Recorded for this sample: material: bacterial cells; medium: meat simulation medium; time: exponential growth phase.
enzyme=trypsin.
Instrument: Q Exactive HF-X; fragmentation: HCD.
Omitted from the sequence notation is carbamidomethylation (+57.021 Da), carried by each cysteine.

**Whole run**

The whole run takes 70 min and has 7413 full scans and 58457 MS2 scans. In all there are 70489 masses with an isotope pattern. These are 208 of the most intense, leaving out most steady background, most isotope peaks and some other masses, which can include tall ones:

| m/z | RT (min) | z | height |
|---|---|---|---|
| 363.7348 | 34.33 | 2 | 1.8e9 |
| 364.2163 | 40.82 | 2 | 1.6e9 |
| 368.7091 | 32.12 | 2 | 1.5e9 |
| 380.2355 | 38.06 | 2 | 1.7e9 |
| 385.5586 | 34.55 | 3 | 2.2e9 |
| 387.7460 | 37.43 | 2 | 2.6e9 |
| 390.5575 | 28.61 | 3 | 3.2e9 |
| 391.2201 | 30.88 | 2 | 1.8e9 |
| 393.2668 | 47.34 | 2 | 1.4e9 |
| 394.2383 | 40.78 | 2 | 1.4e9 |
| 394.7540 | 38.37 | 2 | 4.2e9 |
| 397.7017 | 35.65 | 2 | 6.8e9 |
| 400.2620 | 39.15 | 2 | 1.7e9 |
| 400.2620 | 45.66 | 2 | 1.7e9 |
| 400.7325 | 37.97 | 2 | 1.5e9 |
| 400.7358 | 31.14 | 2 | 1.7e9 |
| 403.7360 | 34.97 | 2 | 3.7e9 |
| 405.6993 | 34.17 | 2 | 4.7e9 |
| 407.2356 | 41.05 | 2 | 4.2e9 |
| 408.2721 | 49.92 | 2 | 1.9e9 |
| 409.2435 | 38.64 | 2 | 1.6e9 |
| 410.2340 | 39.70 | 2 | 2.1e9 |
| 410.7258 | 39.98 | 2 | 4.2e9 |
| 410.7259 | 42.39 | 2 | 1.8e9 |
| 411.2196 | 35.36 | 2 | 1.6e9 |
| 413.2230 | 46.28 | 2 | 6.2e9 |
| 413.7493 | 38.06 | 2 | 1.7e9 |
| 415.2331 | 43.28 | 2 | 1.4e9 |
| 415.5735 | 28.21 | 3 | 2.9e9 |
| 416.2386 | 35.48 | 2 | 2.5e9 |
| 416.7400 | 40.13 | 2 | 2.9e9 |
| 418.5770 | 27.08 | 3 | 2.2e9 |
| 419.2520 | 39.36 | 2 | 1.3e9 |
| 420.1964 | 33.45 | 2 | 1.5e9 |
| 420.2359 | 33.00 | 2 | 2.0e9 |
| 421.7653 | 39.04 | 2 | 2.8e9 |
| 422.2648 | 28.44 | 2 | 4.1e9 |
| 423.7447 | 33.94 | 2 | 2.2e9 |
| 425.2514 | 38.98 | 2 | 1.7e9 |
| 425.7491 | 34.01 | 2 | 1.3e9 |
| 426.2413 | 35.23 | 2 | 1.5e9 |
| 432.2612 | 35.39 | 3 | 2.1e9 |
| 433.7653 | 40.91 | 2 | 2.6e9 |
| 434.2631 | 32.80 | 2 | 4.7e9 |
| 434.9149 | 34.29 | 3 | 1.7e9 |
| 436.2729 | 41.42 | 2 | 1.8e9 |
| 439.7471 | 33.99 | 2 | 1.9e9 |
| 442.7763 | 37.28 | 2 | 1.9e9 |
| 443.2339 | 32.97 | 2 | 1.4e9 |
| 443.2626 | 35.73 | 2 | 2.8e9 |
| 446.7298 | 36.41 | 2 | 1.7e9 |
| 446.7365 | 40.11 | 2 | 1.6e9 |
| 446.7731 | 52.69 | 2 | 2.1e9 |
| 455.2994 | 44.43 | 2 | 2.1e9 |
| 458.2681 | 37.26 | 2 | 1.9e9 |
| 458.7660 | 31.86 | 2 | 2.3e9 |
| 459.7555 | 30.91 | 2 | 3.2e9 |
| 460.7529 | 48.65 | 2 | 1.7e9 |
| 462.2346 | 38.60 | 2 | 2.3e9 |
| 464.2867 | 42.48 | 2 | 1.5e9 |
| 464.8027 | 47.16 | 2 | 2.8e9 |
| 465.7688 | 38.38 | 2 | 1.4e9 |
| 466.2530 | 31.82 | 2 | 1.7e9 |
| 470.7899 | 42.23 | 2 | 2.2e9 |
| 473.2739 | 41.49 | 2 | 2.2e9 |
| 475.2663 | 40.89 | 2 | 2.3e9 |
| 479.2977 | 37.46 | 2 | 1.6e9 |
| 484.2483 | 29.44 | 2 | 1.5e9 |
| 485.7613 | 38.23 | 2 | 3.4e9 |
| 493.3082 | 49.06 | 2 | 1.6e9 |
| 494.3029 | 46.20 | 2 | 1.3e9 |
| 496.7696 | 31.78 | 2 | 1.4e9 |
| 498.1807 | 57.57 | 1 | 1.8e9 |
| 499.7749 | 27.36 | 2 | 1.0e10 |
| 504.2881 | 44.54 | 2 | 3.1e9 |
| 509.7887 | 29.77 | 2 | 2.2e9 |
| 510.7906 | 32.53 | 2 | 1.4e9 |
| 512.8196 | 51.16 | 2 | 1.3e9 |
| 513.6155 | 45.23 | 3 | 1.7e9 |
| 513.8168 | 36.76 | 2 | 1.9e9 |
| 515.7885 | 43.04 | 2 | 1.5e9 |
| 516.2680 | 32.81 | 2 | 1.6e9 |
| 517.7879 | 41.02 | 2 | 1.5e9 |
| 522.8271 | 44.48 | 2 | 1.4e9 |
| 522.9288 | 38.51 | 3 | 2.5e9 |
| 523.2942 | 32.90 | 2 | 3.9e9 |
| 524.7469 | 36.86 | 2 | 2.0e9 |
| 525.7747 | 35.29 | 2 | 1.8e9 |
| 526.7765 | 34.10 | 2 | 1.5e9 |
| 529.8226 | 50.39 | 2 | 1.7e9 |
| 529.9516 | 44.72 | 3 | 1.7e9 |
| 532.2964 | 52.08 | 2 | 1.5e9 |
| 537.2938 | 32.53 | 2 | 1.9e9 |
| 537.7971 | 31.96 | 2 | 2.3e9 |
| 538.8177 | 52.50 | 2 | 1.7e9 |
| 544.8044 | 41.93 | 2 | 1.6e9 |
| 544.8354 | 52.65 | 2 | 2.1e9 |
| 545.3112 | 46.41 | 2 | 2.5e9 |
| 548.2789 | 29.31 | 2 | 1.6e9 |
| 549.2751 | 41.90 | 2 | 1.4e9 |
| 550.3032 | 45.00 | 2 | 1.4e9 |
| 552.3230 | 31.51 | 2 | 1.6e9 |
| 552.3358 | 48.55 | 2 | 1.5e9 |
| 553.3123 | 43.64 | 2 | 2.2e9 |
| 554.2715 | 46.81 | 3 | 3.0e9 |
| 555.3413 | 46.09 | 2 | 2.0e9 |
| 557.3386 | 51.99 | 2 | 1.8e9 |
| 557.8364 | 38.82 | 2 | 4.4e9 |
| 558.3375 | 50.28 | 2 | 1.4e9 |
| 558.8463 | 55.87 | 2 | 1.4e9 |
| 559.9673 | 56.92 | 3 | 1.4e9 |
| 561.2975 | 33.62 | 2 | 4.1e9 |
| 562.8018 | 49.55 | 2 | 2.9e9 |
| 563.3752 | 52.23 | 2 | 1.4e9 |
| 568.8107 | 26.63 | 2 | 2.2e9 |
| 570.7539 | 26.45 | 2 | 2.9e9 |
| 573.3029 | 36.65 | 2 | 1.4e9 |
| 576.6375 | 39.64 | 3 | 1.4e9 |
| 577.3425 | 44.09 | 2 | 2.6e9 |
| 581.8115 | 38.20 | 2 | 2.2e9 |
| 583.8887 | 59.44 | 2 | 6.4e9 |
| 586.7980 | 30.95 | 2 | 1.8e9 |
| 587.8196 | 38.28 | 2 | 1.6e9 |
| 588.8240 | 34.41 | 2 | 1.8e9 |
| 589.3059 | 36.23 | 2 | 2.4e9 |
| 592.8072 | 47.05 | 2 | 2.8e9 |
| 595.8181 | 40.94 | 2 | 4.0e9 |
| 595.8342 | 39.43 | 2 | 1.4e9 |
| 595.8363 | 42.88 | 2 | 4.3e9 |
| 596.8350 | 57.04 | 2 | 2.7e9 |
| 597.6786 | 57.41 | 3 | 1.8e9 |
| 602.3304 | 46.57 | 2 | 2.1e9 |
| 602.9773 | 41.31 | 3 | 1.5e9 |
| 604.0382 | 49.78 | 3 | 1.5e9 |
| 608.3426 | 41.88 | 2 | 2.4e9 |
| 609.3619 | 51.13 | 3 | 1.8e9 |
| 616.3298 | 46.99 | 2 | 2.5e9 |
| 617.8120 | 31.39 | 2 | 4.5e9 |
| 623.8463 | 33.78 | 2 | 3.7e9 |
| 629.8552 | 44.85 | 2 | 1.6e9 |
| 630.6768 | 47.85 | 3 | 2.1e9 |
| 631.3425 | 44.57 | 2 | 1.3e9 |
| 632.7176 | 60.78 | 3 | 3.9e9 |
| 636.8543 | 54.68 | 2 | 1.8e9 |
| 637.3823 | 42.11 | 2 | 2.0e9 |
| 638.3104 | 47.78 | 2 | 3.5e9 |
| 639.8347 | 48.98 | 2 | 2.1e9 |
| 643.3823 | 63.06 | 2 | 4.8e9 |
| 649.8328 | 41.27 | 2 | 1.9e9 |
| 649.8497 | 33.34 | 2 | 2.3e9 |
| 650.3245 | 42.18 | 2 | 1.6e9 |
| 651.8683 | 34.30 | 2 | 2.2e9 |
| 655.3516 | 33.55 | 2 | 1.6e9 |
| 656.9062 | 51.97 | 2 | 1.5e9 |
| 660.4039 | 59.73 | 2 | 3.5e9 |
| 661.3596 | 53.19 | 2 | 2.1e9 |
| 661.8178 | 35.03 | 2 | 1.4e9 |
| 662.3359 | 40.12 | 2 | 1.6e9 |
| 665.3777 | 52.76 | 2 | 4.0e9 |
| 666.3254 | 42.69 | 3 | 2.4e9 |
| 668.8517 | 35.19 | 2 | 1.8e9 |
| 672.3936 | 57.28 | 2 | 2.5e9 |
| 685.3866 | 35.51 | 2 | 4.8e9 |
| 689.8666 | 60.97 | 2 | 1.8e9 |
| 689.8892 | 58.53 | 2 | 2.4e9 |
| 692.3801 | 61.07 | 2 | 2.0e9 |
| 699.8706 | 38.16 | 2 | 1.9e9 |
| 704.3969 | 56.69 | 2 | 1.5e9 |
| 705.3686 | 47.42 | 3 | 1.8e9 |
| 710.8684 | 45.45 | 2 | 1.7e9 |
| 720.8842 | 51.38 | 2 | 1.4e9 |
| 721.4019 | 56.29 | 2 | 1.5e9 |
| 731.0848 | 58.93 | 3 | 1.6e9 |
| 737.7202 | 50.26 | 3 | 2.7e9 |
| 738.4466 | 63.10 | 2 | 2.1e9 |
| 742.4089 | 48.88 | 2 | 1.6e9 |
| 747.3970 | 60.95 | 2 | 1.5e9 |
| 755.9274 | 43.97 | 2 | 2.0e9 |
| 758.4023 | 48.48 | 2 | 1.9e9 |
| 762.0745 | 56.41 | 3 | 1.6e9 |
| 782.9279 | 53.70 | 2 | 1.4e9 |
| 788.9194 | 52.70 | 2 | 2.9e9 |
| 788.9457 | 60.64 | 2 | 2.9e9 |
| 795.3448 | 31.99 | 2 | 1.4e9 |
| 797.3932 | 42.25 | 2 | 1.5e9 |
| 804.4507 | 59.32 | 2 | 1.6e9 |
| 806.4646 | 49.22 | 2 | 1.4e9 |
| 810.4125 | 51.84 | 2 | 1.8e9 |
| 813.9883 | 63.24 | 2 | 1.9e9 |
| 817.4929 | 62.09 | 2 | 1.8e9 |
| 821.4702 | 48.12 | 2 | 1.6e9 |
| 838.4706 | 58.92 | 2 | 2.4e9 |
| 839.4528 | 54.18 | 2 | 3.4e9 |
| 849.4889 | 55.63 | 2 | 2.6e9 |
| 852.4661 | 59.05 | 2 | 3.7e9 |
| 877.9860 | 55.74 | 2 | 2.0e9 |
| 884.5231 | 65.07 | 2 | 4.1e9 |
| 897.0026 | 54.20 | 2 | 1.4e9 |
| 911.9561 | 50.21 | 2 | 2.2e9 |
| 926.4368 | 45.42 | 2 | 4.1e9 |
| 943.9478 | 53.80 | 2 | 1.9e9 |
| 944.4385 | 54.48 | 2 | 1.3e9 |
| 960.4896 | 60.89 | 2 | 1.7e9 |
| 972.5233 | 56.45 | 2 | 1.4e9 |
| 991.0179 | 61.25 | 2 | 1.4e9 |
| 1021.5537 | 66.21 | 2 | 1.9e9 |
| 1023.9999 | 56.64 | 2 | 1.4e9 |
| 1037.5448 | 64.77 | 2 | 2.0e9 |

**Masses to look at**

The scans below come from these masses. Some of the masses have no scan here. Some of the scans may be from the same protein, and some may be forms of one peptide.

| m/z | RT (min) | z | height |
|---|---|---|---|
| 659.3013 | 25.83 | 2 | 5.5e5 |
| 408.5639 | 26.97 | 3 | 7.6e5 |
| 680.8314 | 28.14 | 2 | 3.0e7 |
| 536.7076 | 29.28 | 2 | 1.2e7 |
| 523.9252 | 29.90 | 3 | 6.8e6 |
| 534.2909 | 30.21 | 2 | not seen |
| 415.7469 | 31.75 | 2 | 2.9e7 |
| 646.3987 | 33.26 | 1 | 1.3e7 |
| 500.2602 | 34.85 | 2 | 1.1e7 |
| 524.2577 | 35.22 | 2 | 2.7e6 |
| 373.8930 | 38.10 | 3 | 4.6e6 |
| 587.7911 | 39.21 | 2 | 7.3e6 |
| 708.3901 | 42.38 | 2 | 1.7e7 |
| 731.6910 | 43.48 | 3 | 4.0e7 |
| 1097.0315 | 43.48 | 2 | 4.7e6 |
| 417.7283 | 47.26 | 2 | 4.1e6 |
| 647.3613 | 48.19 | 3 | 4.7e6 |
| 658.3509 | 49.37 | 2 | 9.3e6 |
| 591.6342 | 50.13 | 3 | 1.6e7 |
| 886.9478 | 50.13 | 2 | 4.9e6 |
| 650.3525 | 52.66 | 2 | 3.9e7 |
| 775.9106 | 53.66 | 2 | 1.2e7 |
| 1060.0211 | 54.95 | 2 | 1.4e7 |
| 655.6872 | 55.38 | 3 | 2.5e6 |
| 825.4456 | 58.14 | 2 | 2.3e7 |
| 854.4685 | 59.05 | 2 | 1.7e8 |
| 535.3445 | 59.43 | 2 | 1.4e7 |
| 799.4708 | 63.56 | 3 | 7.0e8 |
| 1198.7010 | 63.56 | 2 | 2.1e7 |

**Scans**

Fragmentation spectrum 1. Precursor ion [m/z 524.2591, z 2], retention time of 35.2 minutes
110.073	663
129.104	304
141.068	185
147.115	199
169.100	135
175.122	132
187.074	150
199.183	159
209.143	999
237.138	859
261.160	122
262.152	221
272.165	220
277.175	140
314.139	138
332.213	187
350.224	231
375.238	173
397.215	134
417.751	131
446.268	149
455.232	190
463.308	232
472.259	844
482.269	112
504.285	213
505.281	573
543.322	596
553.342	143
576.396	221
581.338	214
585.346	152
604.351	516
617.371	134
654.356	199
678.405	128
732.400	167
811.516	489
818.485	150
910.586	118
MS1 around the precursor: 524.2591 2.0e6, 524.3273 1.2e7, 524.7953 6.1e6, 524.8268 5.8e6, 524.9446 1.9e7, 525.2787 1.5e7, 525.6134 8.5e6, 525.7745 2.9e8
Peptide: ADEDIELSR
Est. probability: 0.90
Source protein: ATP synthase epsilon chain (atpC, A0A1D2LG01)
Peak annotations: y1 = 175.122, b2 = 187.074, y2 = 262.152, y3 = 375.238, y4 = 504.285, y5 = 617.371, y6 = 732.400

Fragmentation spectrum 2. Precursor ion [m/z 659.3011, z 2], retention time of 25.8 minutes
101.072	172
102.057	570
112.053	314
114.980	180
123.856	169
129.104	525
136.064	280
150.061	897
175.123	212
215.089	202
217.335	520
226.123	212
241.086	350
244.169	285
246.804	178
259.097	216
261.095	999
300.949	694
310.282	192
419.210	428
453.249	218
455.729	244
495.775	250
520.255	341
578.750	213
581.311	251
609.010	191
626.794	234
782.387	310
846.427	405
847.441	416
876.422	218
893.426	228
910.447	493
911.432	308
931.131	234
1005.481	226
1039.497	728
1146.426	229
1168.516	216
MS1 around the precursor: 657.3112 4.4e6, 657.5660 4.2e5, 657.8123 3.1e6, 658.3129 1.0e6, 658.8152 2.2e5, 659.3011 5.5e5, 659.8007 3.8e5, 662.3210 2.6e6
Peptide: LTHTQSNQEEM
Est. probability: 0.99
Source protein: ATP synthase epsilon chain (atpC, A0A1D2LG01)
Peak annotations: imm. Q = 101.072, imm. E = 102.057, y1 = 150.061, y2-H2O = 261.095, b4 = 453.249, b8 2+ = 455.729, b9 2+ = 520.255, b5 = 581.311, b7 = 782.387, b8-NH3 = 893.426, b8 = 910.447, b9 = 1039.497, b10 = 1168.516

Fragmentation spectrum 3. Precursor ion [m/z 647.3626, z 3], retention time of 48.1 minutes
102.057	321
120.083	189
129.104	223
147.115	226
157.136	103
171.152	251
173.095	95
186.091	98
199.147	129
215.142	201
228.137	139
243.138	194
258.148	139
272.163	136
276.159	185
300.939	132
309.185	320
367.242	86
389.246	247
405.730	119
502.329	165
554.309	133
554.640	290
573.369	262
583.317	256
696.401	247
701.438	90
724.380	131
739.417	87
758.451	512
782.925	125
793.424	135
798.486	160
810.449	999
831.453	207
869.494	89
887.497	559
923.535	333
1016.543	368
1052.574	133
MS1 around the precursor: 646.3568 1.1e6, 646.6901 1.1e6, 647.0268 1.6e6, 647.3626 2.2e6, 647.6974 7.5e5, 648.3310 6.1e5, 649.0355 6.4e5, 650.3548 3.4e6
Peptide: no confident match

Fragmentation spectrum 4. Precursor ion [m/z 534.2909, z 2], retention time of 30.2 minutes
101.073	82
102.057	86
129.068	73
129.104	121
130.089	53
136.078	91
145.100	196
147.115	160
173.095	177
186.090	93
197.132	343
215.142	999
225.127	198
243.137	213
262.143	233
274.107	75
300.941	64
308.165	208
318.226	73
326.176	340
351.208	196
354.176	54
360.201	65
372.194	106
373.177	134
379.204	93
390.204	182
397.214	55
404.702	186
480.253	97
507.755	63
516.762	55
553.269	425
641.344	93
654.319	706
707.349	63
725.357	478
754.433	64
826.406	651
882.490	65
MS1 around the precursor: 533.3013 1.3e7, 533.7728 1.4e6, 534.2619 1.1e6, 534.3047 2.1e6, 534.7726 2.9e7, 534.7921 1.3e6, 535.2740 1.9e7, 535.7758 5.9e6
Peptide: GQQIDLTHR
Est. probability: 0.90
Source protein: Transcriptional regulatory protein WalR (walR, A0A1D2KJT5)
Peak annotations: b2 = 186.090, y5 = 641.344, y6 = 754.433, y7 = 882.490

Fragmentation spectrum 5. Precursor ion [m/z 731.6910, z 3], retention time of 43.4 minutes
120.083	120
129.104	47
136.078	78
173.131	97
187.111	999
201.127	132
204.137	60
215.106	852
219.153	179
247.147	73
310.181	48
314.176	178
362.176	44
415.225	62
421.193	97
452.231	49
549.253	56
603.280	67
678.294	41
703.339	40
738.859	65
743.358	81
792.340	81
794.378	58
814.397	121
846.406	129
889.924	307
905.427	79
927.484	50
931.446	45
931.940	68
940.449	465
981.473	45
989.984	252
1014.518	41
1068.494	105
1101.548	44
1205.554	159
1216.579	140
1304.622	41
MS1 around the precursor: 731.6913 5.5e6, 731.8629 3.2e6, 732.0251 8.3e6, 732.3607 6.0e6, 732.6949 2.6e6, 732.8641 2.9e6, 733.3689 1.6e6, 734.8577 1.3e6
Peptide: DVVTSSQATVHYLNEQGCGK
Est. probability: 0.99
Source protein: TIGR01457 family HAD-type hydrolase (CNY62_08355, A0A1D2K067)
Peak annotations: y1-H2O = 129.104, imm. Y = 136.078, int(VT-CO) = 173.131, a2 = 187.111, int(VT) = 201.127, y2 = 204.137, b2 = 215.106, b3 = 314.176, b4 = 415.225, y4 = 421.193, y5 = 549.253, y10 2+ = 603.280, y6 = 678.294, y12 2+ = 703.339, y13 2+ = 738.859, y7 = 792.340, y14-NH3 2+ = 794.378, b15-NH3 2+ = 814.397, y15 2+ = 846.406, y16 2+ = 889.924, y8 = 905.427, y17-H2O 2+ = 931.446, y17-NH3 2+ = 931.940, y17 2+ = 940.449, y18-NH3 2+ = 981.473, y18 2+ = 989.984, y9 = 1068.494, y10 = 1205.554, y11 = 1304.622
Probably mixed in: FVDSSLAYQGYGR/2 at m/z 731.86, with b2 = 247.147, b3 = 362.176, y4 = 452.231, y6 = 743.358, y8 = 927.484, y9 = 1014.518, y10 = 1101.548, y11 = 1216.579

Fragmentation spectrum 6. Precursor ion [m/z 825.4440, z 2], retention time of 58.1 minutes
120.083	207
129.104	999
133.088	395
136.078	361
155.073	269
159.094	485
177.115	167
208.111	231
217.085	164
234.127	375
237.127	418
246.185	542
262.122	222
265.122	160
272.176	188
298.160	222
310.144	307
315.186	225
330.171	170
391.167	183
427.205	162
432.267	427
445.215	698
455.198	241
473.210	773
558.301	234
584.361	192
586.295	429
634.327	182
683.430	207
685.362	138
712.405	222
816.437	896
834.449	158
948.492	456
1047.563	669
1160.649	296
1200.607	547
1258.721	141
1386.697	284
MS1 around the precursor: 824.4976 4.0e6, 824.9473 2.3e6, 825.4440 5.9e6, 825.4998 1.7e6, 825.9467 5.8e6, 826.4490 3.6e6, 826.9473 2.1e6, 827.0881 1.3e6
Peptide: QPTYIVNSLSDWKV
Est. probability: 0.99
Source protein: TIGR01457 family HAD-type hydrolase (CNY62_08355, A0A1D2K067)
Peak annotations: imm. Y = 136.078, imm. W = 159.094, b2-H2O = 208.111, int(TY-CO) = 237.127, y2 = 246.185, int(TY) = 265.122, b3-NH3 = 310.144, int(WK) = 315.186, y3 = 432.267, b4-NH3 = 473.210, b5-NH3 = 586.295, y5 = 634.327, b6-NH3 = 685.362, b7 = 816.437, y7 = 834.449, y8 = 948.492, y9 = 1047.563, y10 = 1160.649, b11-H2O = 1200.607, b12-H2O = 1386.697

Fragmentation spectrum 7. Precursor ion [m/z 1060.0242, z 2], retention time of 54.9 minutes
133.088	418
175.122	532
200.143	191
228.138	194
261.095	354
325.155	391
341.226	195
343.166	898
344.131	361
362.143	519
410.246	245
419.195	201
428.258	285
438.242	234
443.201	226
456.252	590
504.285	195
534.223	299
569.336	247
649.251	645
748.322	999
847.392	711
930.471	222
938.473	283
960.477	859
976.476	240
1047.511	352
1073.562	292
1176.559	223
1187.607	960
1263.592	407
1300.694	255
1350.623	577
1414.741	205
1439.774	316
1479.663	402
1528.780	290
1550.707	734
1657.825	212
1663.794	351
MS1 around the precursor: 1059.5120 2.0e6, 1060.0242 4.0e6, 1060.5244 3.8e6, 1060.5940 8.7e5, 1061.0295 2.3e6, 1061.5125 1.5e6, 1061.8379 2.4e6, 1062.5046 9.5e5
Peptide: EVNILAESSEADEDIELSR
Est. probability: 0.99
Source protein: ATP synthase epsilon chain (atpC, A0A1D2LG01)
Peak annotations: y1 = 175.122, b3-H2O = 325.155, int(NIL) = 341.226, b3 = 343.166, a4 = 428.258, b4-H2O = 438.242, b4 = 456.252, y4 = 504.285, b5 = 569.336, y8 = 976.476, y9 = 1047.511, y10 = 1176.559, y11 = 1263.592, y12 = 1350.623, y13 = 1479.663, y14 = 1550.707, y15 = 1663.794
Probably mixed in: METVENNINILVVDDEDR/2 at m/z 1059.50, with b2 = 261.095, b3 = 362.143, y3 = 419.195, y4 = 534.223, y5 = 649.251, y6 = 748.322, y7 = 847.392, y8 = 960.477, y9 = 1073.562, y10 = 1187.607, y11 = 1300.694, y12 = 1414.741, y13 = 1528.780, y14 = 1657.825

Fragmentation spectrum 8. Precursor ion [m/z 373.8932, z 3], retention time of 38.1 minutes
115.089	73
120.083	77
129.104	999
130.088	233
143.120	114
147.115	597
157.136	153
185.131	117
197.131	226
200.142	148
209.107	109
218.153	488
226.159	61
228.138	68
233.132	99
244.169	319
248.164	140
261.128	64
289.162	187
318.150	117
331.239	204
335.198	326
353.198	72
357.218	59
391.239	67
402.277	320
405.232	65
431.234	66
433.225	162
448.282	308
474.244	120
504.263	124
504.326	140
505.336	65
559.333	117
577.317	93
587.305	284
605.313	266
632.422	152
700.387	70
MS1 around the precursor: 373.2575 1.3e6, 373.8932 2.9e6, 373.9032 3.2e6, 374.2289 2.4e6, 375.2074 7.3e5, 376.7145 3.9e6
Peptide: (-18.01)-ELAHATLAIAK
Est. probability: 0.75
Source protein: TIGR01457 family HAD-type hydrolase (CNY62_08355, A0A1D2K067), if the peptide is right
Peak annotations: y1-H2O = 129.104, y1-NH3 = 130.088, y1 = 147.115, a2 = 197.131, y2-H2O = 200.142, y2 = 218.153, y3 = 331.239, int(ATLA) = 357.218, y4 = 402.277, a4 = 405.232, b4 = 433.225, y9 2+ = 448.282, b5 = 504.263, a6 = 577.317, b6-H2O = 587.305, b6 = 605.313, b7-H2O = 700.387

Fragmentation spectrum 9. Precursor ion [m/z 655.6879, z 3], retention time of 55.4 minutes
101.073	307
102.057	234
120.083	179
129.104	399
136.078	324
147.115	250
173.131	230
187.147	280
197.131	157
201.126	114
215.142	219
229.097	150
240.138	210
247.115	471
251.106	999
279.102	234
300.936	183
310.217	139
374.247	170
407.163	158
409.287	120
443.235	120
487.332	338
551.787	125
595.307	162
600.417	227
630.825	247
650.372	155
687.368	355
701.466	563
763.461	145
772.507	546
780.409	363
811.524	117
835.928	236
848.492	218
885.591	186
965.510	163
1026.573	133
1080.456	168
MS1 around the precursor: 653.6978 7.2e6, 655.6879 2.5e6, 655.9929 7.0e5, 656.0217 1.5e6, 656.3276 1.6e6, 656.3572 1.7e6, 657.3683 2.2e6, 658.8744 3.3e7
Peptide: EKEGYSQEELATILNLK
Est. probability: 0.90
Source protein: Putative HTH-type transcriptional regulator (BTBSAS_60082, A0A1D2KEV7)
Peak annotations: imm. Q = 101.073, a1 = 102.057, y1-H2O = 129.104, imm. Y = 136.078, y1 = 147.115, b2-H2O = 240.138, y3 = 374.247, y4 = 487.332, y5 = 600.417, y6 = 701.466, y7 = 772.507, y8 = 885.591, b9 = 1080.456

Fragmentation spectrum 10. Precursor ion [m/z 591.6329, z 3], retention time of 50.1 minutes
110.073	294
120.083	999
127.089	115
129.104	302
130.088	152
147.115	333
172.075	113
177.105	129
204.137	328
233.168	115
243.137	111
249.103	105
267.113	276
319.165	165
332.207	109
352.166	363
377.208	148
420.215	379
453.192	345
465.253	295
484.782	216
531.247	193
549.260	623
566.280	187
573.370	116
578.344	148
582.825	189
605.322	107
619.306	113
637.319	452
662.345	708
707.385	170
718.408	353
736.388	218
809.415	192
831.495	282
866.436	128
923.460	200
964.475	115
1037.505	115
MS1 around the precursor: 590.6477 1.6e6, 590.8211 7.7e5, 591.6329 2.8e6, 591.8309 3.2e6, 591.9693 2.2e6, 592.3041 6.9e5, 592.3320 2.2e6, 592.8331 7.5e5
Peptide: EHWIAVNGGFLETDGK
Est. probability: 0.99
Source protein: ATP synthase epsilon chain (atpC, A0A1D2LG01)
Peak annotations: imm. H = 110.073, imm. F = 120.083, y1-H2O = 129.104, y1-NH3 = 130.088, y1 = 147.115, int(NG) = 172.075, y2 = 204.137, int(LE) = 243.137, b2-H2O = 249.103, b2 = 267.113, y3 = 319.165, y4 = 420.215, b3 = 453.192, y5-H2O = 531.247, y5 = 549.260, b4 = 566.280, b5-H2O = 619.306, b5 = 637.319, y6 = 662.345, b6 = 736.388, y7 = 809.415, y8 = 866.436, y9 = 923.460, b9 = 964.475, y10 = 1037.505

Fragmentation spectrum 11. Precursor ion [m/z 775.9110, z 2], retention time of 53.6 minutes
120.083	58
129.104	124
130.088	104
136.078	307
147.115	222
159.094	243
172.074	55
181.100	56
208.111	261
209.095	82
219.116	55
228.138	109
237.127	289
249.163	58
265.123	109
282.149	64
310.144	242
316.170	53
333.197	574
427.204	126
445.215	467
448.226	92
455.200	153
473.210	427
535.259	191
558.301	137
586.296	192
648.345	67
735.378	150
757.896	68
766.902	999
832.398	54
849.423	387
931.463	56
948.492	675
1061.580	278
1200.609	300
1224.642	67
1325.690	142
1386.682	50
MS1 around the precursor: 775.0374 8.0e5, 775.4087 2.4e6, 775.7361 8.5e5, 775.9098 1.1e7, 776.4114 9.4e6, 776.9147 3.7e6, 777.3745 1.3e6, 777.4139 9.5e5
Relative to scan 6, this peptide measures about 99.07 Da lighter. Moved by the same mass: that scan's y2 to 147.115 (y1 here), y3 to 333.197 (y2 here), y5 to 535.259 (y4 here), y7 to 735.378 (y6 here), y8 to 849.423 (y7 here).
Peptide: QPTYIVNSLSDWK
Est. probability: 0.99
Source protein: TIGR01457 family HAD-type hydrolase (CNY62_08355, A0A1D2K067)
Peak annotations: y1-H2O = 129.104, y1-NH3 = 130.088, imm. Y = 136.078, y1 = 147.115, imm. W = 159.094, b2-H2O = 208.111, b2-NH3 = 209.095, int(TY-CO) = 237.127, int(TY) = 265.123, b3-NH3 = 310.144, y2-NH3 = 316.170, y2 = 333.197, y3 = 448.226, b4-NH3 = 473.210, y4 = 535.259, b5-NH3 = 586.296, y5 = 648.345, y6 = 735.378, parent-H2O 2+ = 766.902, y7-NH3 = 832.398, y7 = 849.423, y8-NH3 = 931.463, y8 = 948.492, y9 = 1061.580, b11-H2O = 1200.609, y10 = 1224.642, y11 = 1325.690, b12-H2O = 1386.682

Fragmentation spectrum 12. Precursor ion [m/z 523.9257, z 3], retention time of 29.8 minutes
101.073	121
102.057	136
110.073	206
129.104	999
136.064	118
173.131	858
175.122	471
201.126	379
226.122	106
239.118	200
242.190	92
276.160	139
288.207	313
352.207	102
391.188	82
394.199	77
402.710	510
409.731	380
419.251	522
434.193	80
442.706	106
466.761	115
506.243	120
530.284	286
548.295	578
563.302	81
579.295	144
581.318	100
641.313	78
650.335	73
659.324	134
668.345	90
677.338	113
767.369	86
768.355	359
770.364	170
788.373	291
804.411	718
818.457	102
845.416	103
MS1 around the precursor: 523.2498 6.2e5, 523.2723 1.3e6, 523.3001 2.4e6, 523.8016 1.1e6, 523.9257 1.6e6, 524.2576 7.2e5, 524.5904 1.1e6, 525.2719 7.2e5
Peptide: LTHTQSNQ(-17.03)EEMLR
Est. probability: 0.55
Runners-up: LTHTQSN(-17.03)QEEMLR (0.15)
The doubt is over which residue is modified.
Source protein: ATP synthase epsilon chain (atpC, A0A1D2LG01), if the peptide is right
Peak annotations (top candidate): imm. Q = 101.073, imm. E = 102.057, imm. H = 110.073, y1 = 175.122, y2 = 288.207, b3 = 352.207, y3 = 419.251, y7-H2O 2+ = 442.706, y4-H2O = 530.284, y4 = 548.295, b5-H2O = 563.302, b5 = 581.318, b6-H2O = 650.335, y5-H2O = 659.324, b6 = 668.345, y5 = 677.338, y6-H2O = 770.364, y6 = 788.373

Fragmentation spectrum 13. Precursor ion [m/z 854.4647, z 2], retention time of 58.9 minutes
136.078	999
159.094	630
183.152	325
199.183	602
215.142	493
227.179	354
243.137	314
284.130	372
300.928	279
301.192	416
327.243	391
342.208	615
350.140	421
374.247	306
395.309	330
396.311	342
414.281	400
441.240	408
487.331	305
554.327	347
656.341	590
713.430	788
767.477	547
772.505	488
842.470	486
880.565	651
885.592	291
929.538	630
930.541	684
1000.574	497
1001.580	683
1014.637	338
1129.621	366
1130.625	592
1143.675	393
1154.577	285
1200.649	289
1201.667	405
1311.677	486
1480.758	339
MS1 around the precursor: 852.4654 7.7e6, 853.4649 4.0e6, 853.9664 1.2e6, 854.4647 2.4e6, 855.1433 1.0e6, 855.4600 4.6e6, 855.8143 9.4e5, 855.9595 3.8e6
Compared with scan 9, the neutral mass is about 257.13 Da lighter. Shared peaks include scan 9's y3, y4, y7 and y8.
Peptide: EGYSQEELATILNLK
Est. probability: 0.90
Source protein: Putative HTH-type transcriptional regulator (BTBSAS_60082, A0A1D2KEV7)
Peak annotations: imm. Y = 136.078, b3 = 350.140, y3 = 374.247, y4 = 487.331, y7 = 772.505, y8 = 885.592, y9 = 1014.637, y10 = 1143.675

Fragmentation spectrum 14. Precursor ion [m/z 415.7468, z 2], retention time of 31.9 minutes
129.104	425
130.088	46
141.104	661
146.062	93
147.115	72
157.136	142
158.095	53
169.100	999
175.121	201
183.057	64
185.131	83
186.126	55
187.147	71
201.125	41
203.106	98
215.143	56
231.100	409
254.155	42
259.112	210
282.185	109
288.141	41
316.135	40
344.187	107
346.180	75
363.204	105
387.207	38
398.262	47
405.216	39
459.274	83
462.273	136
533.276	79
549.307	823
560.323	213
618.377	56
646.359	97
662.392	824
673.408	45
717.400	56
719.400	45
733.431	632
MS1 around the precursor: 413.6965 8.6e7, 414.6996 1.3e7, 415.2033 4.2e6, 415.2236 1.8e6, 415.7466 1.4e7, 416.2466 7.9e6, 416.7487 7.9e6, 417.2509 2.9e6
Peptide: PAISVSTR
Est. probability: 0.99
Source protein: 4-diphosphocytidyl-2-C-methyl-D-erythritol kinase (ispE, A0A1D2KTG8)
Peak annotations: a2 = 141.104, int(AI-CO) = 157.136, y1-NH3 = 158.095, b2 = 169.100, y1 = 175.121, int(AI) = 185.131, int(IS) = 201.125, b3 = 282.185, y3-NH3 = 346.180, y3 = 363.204, y4 = 462.273, y5 = 549.307, y6 = 662.392, y7 = 733.431

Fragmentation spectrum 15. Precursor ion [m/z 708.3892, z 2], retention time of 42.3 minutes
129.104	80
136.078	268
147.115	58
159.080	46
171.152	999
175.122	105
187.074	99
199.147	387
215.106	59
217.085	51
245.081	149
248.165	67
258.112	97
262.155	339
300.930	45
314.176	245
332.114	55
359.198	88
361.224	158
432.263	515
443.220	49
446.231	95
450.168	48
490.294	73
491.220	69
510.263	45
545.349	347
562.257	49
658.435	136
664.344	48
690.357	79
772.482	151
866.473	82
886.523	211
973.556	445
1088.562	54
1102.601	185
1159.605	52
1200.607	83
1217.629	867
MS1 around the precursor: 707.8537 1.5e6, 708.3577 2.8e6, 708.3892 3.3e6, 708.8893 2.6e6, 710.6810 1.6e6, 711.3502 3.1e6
Peptide: VVDESNNLIAVSR
Est. probability: 0.99
Source protein: Thioesterase (CNY62_08680, A0A291C1C5)
Peak annotations: a2 = 171.152, y1 = 175.122, b2 = 199.147, int(VD) = 215.106, int(ES) = 217.085, int(DE) = 245.081, y2 = 262.155, b3 = 314.176, int(DES) = 332.114, y3 = 361.224, y4 = 432.263, b4 = 443.220, y5 = 545.349, y6 = 658.435, y7 = 772.482, y8 = 886.523, y9 = 973.556, y10 = 1102.601, y11-NH3 = 1200.607, y11 = 1217.629
Probably mixed in: DAAADETLAISPDK/2 at m/z 708.86, with y1 = 147.115, b2 = 187.074, b3 = 258.112, y3 = 359.198, y4 = 446.231, y10 = 1088.562, y11 = 1159.605

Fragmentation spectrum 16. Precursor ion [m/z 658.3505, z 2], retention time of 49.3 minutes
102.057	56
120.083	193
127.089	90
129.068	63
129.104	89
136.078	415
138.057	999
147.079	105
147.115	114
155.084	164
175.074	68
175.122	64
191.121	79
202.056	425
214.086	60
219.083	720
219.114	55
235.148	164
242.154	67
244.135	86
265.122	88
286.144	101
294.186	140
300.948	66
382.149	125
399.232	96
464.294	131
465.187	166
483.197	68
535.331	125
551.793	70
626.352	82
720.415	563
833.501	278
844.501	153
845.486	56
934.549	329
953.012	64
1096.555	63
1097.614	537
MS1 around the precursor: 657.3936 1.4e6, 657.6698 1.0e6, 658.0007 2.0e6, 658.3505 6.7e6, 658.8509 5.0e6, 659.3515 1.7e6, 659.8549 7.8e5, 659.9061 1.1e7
Peptide: AM(+15.99)YTIGQAGLFK
Est. probability: 0.99
Source protein: TIGR01457 family HAD-type hydrolase (CNY62_08355, A0A1D2K067)
Peak annotations: imm. F = 120.083, int(AG) = 129.068, y1-H2O = 129.104, imm. Y = 136.078, y1 = 147.115, b2-CH4SO = 155.084, b2 = 219.083, int(AGL) = 242.154, int(YT) = 265.122, y2 = 294.186, b3 = 382.149, y4 = 464.294, b4-H2O = 465.187, b4 = 483.197, y5 = 535.331, parent-CH4SO 2+ = 626.352, y7 = 720.415, y8 = 833.501, y9 = 934.549, y10 = 1097.614

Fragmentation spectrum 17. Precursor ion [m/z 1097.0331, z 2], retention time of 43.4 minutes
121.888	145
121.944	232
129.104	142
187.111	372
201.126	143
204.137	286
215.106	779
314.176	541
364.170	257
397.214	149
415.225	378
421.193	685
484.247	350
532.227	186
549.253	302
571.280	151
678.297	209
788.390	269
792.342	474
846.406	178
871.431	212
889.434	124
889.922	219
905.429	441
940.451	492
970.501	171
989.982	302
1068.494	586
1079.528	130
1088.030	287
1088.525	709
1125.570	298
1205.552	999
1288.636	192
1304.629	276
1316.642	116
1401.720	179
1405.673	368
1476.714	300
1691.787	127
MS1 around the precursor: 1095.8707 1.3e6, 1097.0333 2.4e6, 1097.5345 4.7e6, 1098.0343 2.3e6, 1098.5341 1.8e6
Same neutral mass as scan 5, at another charge and at about the same time. The peaks in common include that scan's y8, y9, y10, y11, y15 2+, y16 2+, y17 2+ and y18 2+.
Peptide: DVVTSSQATVHYLNEQGCGK
Est. probability: 0.99
Source protein: TIGR01457 family HAD-type hydrolase (CNY62_08355, A0A1D2K067)
Peak annotations: y1-H2O = 129.104, a2 = 187.111, int(VT) = 201.126, y2 = 204.137, b2 = 215.106, b3 = 314.176, y3 = 364.170, b4-H2O = 397.214, b4 = 415.225, y4 = 421.193, b5-H2O = 484.247, y5-NH3 = 532.227, y5 = 549.253, b6-H2O = 571.280, y6 = 678.297, b8 = 788.390, y7 = 792.342, y15 2+ = 846.406, b9-H2O = 871.431, b9 = 889.434, y16 2+ = 889.922, y8 = 905.429, y17 2+ = 940.451, b10-H2O = 970.501, y18 2+ = 989.982, y9 = 1068.494, parent-H2O 2+ = 1088.030, parent-NH3 2+ = 1088.525, b11 = 1125.570, y10 = 1205.552, b12 = 1288.636, y11 = 1304.629, b13 = 1401.720, y12 = 1405.673, y13 = 1476.714

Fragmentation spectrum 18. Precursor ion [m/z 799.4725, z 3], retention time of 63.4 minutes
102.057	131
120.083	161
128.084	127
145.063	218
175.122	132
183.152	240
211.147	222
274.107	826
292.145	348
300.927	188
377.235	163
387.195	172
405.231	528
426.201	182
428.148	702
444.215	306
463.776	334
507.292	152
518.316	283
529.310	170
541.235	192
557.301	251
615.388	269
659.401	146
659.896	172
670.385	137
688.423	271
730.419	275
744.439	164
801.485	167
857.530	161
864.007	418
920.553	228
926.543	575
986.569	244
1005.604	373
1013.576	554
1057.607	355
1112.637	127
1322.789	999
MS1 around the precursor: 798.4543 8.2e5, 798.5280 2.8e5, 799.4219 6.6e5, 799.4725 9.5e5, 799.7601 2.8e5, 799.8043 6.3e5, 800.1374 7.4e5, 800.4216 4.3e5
Peptide: SGELGILPGHIPLVSPVDIDIVR
Est. probability: 0.99
Source protein: ATP synthase epsilon chain (atpC, A0A1D2LG01)
Peak annotations: imm. E = 102.057, b2 = 145.063, y1 = 175.122, int(LP-CO) = 183.152, int(LP) = 211.147, b3 = 274.107, int(PGH) = 292.145, b4 = 387.195, int(LPGH) = 405.231, b5-H2O = 426.201, b5 = 444.215, y8 2+ = 463.776, y9 2+ = 507.292, b6 = 557.301, y5 = 615.388, b7 = 670.385, y6 = 730.419, y16 2+ = 864.007, y17 2+ = 920.553, y8 = 926.543, y19 2+ = 1005.604, y9 = 1013.576, y10 = 1112.637, y12 = 1322.789

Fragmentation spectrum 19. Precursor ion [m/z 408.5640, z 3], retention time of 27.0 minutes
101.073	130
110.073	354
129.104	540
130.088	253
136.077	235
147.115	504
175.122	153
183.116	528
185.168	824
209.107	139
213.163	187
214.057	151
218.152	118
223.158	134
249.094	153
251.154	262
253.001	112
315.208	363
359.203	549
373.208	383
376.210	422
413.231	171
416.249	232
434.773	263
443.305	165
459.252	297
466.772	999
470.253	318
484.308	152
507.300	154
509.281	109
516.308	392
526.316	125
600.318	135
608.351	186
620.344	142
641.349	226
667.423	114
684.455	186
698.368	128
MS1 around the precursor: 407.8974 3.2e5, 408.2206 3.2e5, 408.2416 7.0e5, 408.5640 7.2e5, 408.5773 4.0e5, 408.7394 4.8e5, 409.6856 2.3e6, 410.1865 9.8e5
Peptide: RGQQIDLTHR
Est. probability: 0.90
Source protein: Transcriptional regulatory protein WalR (walR, A0A1D2KJT5)
Peak annotations: imm. Q = 101.073, imm. H = 110.073, y1 = 175.122, y3 = 413.231, b4 = 470.253, y4 = 526.316, y5 = 641.349, b6 = 698.368

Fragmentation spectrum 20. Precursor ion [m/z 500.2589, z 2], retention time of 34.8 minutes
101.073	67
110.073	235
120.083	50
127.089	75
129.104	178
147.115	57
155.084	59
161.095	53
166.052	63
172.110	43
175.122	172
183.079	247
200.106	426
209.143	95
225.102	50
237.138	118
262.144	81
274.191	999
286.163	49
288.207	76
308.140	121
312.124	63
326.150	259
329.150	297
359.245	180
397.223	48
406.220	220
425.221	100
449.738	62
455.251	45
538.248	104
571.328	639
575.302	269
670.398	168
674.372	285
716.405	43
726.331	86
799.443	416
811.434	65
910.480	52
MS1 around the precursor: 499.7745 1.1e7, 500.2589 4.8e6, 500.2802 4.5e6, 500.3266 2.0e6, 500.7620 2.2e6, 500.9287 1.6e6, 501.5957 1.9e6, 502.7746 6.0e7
Peptide: TSHVWDVR
Est. probability: 0.90
Source protein: Thioesterase (CNY62_08680, A0A291C1C5)
Peak annotations: imm. H = 110.073, a2 = 161.095, y1 = 175.122, int(HV-CO) = 209.143, int(SH) = 225.102, int(HV) = 237.138, y2 = 274.191, b3-H2O = 308.140, b3 = 326.150, a4 = 397.223, y6 2+ = 406.220, b4 = 425.221, y7 2+ = 449.738, int(HVWD) = 538.248, y4 = 575.302, y5 = 674.372, b6 = 726.331, y6 = 811.434
Probably mixed in: AQEVPDAIR/2 at m/z 499.77, with b2 = 200.106, y2 = 288.207, b3 = 329.150, y3 = 359.245, y5 = 571.328, y6 = 670.398, y7 = 799.443

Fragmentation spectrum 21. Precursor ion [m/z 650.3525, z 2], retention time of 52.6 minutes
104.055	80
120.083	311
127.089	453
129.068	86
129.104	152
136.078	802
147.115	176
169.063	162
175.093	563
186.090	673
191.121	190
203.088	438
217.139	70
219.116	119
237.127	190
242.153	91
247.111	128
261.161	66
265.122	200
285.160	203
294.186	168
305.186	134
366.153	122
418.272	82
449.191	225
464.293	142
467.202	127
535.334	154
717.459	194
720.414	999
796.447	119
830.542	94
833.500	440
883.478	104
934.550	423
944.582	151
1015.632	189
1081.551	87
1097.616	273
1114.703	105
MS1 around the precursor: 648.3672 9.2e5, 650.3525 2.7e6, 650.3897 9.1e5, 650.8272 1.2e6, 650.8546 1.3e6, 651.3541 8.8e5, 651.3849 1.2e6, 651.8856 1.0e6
Against scan 16, the neutral mass is about 16.00 Da lighter. Recurring here: that scan's y1, y2, y4, y5, y7, y8, y9 and y10. Shifted by that mass: scan 16's b2 to 203.088, b3 to 366.153, b4 to 467.202.
Peptide: AMYTIGQAGLFK
Est. probability: 0.99
Source protein: TIGR01457 family HAD-type hydrolase (CNY62_08355, A0A1D2K067)
Peak annotations: imm. M = 104.055, imm. F = 120.083, int(AG) = 129.068, y1-H2O = 129.104, imm. Y = 136.078, y1 = 147.115, a2 = 175.093, b2 = 203.088, int(YT-CO) = 237.127, int(AGL) = 242.153, int(YT-H2O) = 247.111, int(YT) = 265.122, y2 = 294.186, b3 = 366.153, b4-H2O = 449.191, y4 = 464.293, b4 = 467.202, y5 = 535.334, y7 = 720.414, y8 = 833.500, y9 = 934.550, y10 = 1097.616
Probably mixed in: GQVANLSVLIASK/2 at m/z 650.40, with b2 = 186.090, b3 = 285.160, y3 = 305.186, y4 = 418.272, y7 = 717.459, y8 = 830.542, y10 = 1015.632, y11 = 1114.703

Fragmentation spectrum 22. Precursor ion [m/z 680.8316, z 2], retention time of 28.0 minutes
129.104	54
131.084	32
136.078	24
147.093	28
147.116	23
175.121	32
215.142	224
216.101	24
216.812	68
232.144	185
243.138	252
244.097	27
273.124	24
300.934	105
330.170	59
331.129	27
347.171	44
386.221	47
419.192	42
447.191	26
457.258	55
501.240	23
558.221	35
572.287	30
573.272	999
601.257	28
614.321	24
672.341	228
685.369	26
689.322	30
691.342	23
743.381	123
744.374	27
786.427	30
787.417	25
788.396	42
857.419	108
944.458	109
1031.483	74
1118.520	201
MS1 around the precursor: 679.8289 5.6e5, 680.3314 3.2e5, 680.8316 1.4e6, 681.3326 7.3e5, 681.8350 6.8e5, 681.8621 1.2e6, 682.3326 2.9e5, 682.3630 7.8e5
Peptide: LESSSNAVPEDGR
Est. probability: 0.99
Source protein: 4-diphosphocytidyl-2-C-methyl-D-erythritol kinase (ispE, A0A1D2KTG8)
Peak annotations: y1 = 175.121, a2 = 215.142, y2 = 232.144, b2 = 243.138, int(SNA) = 273.124, b3 = 330.170, y3 = 347.171, y5 = 573.272, b6-NH3 = 601.257, y6 = 672.341, b7 = 689.322, y7 = 743.381, b8 = 788.396, y8 = 857.419, y9 = 944.458, y10 = 1031.483, y11 = 1118.520

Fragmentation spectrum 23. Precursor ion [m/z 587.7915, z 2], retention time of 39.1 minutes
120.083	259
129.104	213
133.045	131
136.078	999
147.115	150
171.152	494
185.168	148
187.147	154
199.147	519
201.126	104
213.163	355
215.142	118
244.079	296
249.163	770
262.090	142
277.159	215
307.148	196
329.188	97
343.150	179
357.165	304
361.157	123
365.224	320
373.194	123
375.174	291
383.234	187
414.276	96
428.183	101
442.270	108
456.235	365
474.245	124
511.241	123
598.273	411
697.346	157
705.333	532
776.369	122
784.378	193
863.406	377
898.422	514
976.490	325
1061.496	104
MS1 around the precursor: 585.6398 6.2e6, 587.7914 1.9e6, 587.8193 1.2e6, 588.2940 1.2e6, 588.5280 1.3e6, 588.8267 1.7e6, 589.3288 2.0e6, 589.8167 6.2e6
Peptide: LYNSVSGFCK
Est. probability: 0.99
Source protein: 4-diphosphocytidyl-2-C-methyl-D-erythritol kinase (ispE, A0A1D2KTG8)
Peak annotations: imm. F = 120.083, y1-H2O = 129.104, imm. C(cam) = 133.045, imm. Y = 136.078, y1 = 147.115, a2 = 249.163, b2 = 277.159, y2 = 307.148, b3-H2O = 373.194, y4 = 511.241, y5 = 598.273, y6 = 697.346, y7 = 784.378, y8 = 898.422, y9 = 1061.496
Probably mixed in: VVISAPASGDMK/2 at m/z 587.82, with b2 = 199.147, y7 = 705.333, y8 = 776.369, y9 = 863.406, y10 = 976.490

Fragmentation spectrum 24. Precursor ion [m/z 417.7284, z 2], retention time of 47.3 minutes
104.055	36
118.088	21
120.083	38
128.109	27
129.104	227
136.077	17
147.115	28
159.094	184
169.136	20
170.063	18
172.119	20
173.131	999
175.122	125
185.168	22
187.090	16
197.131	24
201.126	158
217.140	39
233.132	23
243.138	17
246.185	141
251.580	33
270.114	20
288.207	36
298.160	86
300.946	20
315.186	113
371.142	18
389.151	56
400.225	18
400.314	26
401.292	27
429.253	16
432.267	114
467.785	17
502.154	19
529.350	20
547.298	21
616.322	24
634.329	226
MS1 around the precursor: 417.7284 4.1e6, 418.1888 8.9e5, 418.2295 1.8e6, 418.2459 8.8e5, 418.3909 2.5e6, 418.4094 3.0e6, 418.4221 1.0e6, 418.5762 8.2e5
Relative to scan 6, the neutral mass is about 815.43 Da lighter. Recurring here: that scan's y2, y3 and y5.
Peptide: SLSDWKV
Est. probability: 0.98
Source protein: TIGR01457 family HAD-type hydrolase (CNY62_08355, A0A1D2K067)
Peak annotations: y1 = 118.088, imm. W = 159.094, a2 = 173.131, b2 = 201.126, y2 = 246.185, int(WK) = 315.186, int(SDW-H2O) = 371.142, int(SDW) = 389.151, y3 = 432.267, y4 = 547.298, y5-H2O = 616.322, y5 = 634.329

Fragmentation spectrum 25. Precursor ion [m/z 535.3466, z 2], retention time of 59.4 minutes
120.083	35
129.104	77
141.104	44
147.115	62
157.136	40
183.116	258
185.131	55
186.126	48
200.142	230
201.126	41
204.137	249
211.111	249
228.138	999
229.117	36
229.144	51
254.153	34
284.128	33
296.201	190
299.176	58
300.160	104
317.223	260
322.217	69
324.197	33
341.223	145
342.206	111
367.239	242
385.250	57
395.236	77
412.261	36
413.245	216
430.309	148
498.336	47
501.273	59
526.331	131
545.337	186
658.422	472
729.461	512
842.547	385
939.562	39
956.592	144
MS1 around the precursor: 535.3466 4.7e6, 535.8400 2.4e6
Peptide: LNLALDILGK
Est. probability: 0.90
Source protein: 4-diphosphocytidyl-2-C-methyl-D-erythritol kinase (ispE, A0A1D2KTG8)
Peak annotations: y1-H2O = 129.104, y1 = 147.115, int(LA-CO) = 157.136, int(LA) = 185.131, y2-H2O = 186.126, a2 = 200.142, y2 = 204.137, b2-NH3 = 211.111, b2 = 228.138, int(NLA) = 299.176, int(ALD) = 300.160, y3 = 317.223, b3-NH3 = 324.197, b3 = 341.223, int(LDI) = 342.206, b4-NH3 = 395.236, b4 = 412.261, int(LALD) = 413.245, y4 = 430.309, parent-H2O 2+ = 526.331, y5 = 545.337, y6 = 658.422, y7 = 729.461, y8 = 842.547, y9-NH3 = 939.562, y9 = 956.592

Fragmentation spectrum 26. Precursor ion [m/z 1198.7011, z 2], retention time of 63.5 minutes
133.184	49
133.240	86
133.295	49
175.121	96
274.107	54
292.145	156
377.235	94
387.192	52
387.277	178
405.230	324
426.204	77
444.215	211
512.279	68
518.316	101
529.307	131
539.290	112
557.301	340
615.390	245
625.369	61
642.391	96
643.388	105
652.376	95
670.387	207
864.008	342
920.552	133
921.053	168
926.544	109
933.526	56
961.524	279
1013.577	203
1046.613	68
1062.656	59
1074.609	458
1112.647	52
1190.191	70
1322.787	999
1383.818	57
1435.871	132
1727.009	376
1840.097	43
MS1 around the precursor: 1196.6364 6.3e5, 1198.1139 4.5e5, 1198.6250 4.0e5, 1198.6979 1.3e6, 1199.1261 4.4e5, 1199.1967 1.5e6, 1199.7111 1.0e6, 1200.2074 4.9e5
The same neutral mass as scan 18, at another charge and at about the same time. Recurring here: scan 18's y1, y5, y8, y9, y10, y12, y16 2+ and y17 2+.
Peptide: SGELGILPGHIPLVSPVDIDIVR
Est. probability: 0.99
Source protein: ATP synthase epsilon chain (atpC, A0A1D2LG01)
Peak annotations: y1 = 175.121, b3 = 274.107, int(PGH) = 292.145, b4 = 387.192, y3 = 387.277, int(LPGH) = 405.230, b5-H2O = 426.204, b5 = 444.215, a6 = 529.307, b6-H2O = 539.290, b6 = 557.301, y5 = 615.390, a7 = 642.391, b7-H2O = 652.376, b7 = 670.387, y16 2+ = 864.008, y17 2+ = 920.552, y17 2+ M+1 = 921.053, y8 = 926.544, a10 = 933.526, b10 = 961.524, y9 = 1013.577, a11 = 1046.613, b11 = 1074.609, y10 = 1112.647, parent-NH3 2+ = 1190.191, y12 = 1322.787, b14 = 1383.818, y13 = 1435.871, y16 = 1727.009, y17 = 1840.097

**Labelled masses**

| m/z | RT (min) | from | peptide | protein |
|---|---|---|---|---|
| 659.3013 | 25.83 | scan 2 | LTHTQSNQEEM | atpC |
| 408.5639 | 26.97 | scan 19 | RGQQIDLTHR | walR |
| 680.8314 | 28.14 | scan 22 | LESSSNAVPEDGR | ispE |
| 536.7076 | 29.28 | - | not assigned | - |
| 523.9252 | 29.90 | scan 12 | LTHTQSNQ(-17.03)EEMLR (uncertain) | atpC, if the peptide is right |
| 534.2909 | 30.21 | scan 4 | GQQIDLTHR | walR |
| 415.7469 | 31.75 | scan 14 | PAISVSTR | ispE |
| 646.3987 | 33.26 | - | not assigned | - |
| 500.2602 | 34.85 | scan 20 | TSHVWDVR | Thioesterase (A0A291C1C5) |
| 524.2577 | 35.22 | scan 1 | ADEDIELSR | atpC |
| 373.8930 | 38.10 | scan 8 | (-18.01)-ELAHATLAIAK (uncertain) | TIGR01457 family HAD-type hydrolase (A0A1D2K067), if the peptide is right |
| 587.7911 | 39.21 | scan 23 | LYNSVSGFCK | ispE |
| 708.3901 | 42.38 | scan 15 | VVDESNNLIAVSR | Thioesterase (A0A291C1C5) |
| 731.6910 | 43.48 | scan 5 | DVVTSSQATVHYLNEQGCGK | TIGR01457 family HAD-type hydrolase (A0A1D2K067) |
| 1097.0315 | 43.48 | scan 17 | DVVTSSQATVHYLNEQGCGK | TIGR01457 family HAD-type hydrolase (A0A1D2K067) |
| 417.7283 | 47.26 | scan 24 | SLSDWKV | TIGR01457 family HAD-type hydrolase (A0A1D2K067) |
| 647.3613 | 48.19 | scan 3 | not assigned | - |
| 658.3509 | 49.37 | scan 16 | AM(+15.99)YTIGQAGLFK | TIGR01457 family HAD-type hydrolase (A0A1D2K067) |
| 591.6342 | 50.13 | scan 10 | EHWIAVNGGFLETDGK | atpC |
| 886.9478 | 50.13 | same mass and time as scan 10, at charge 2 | EHWIAVNGGFLETDGK | atpC |
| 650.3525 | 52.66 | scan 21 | AMYTIGQAGLFK | TIGR01457 family HAD-type hydrolase (A0A1D2K067) |
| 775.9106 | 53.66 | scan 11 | QPTYIVNSLSDWK | TIGR01457 family HAD-type hydrolase (A0A1D2K067) |
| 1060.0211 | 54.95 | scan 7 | EVNILAESSEADEDIELSR | atpC |
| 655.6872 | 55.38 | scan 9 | EKEGYSQEELATILNLK | Putative HTH-type transcriptional regulator (A0A1D2KEV7) |
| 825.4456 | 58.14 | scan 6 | QPTYIVNSLSDWKV | TIGR01457 family HAD-type hydrolase (A0A1D2K067) |
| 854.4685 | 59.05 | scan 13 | EGYSQEELATILNLK | Putative HTH-type transcriptional regulator (A0A1D2KEV7) |
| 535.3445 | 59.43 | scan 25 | LNLALDILGK | ispE |
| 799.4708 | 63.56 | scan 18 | SGELGILPGHIPLVSPVDIDIVR | atpC |
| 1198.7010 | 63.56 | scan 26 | SGELGILPGHIPLVSPVDIDIVR | atpC |

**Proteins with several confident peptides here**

- Scans 1, 2, 7, 10, 18 and 26: 5 peptides of ATP synthase epsilon chain (atpC, A0A1D2LG01). These scans cover residues 29-51, 59-93 and 105-115 of its 135 residues. Scan 12 may belong here too.
- Scans 4 and 19: 2 peptides of Transcriptional regulatory protein WalR (walR, A0A1D2KJT5). These scans cover residues 153-162 of its 236 residues.
- Scans 5, 6, 11, 16, 17, 21 and 24: 5 peptides of TIGR01457 family HAD-type hydrolase (CNY62_08355, A0A1D2K067). These scans cover residues 68-99 and 241-254 of its 254 residues. Scan 8 may belong here too.
- Scans 9 and 13: 2 peptides of Putative HTH-type transcriptional regulator (BTBSAS_60082, A0A1D2KEV7). These scans cover residues 12-28 of its 108 residues.
- Scans 14, 22, 23 and 25: 4 peptides of 4-diphosphocytidyl-2-C-methyl-D-erythritol kinase (ispE, A0A1D2KTG8). These scans cover residues 11-20, 53-65, 171-178 and 265-274 of its 287 residues.
- Scans 15 and 20: 2 peptides of Thioesterase (CNY62_08680, A0A291C1C5). These scans cover residues 95-115 of its 125 residues.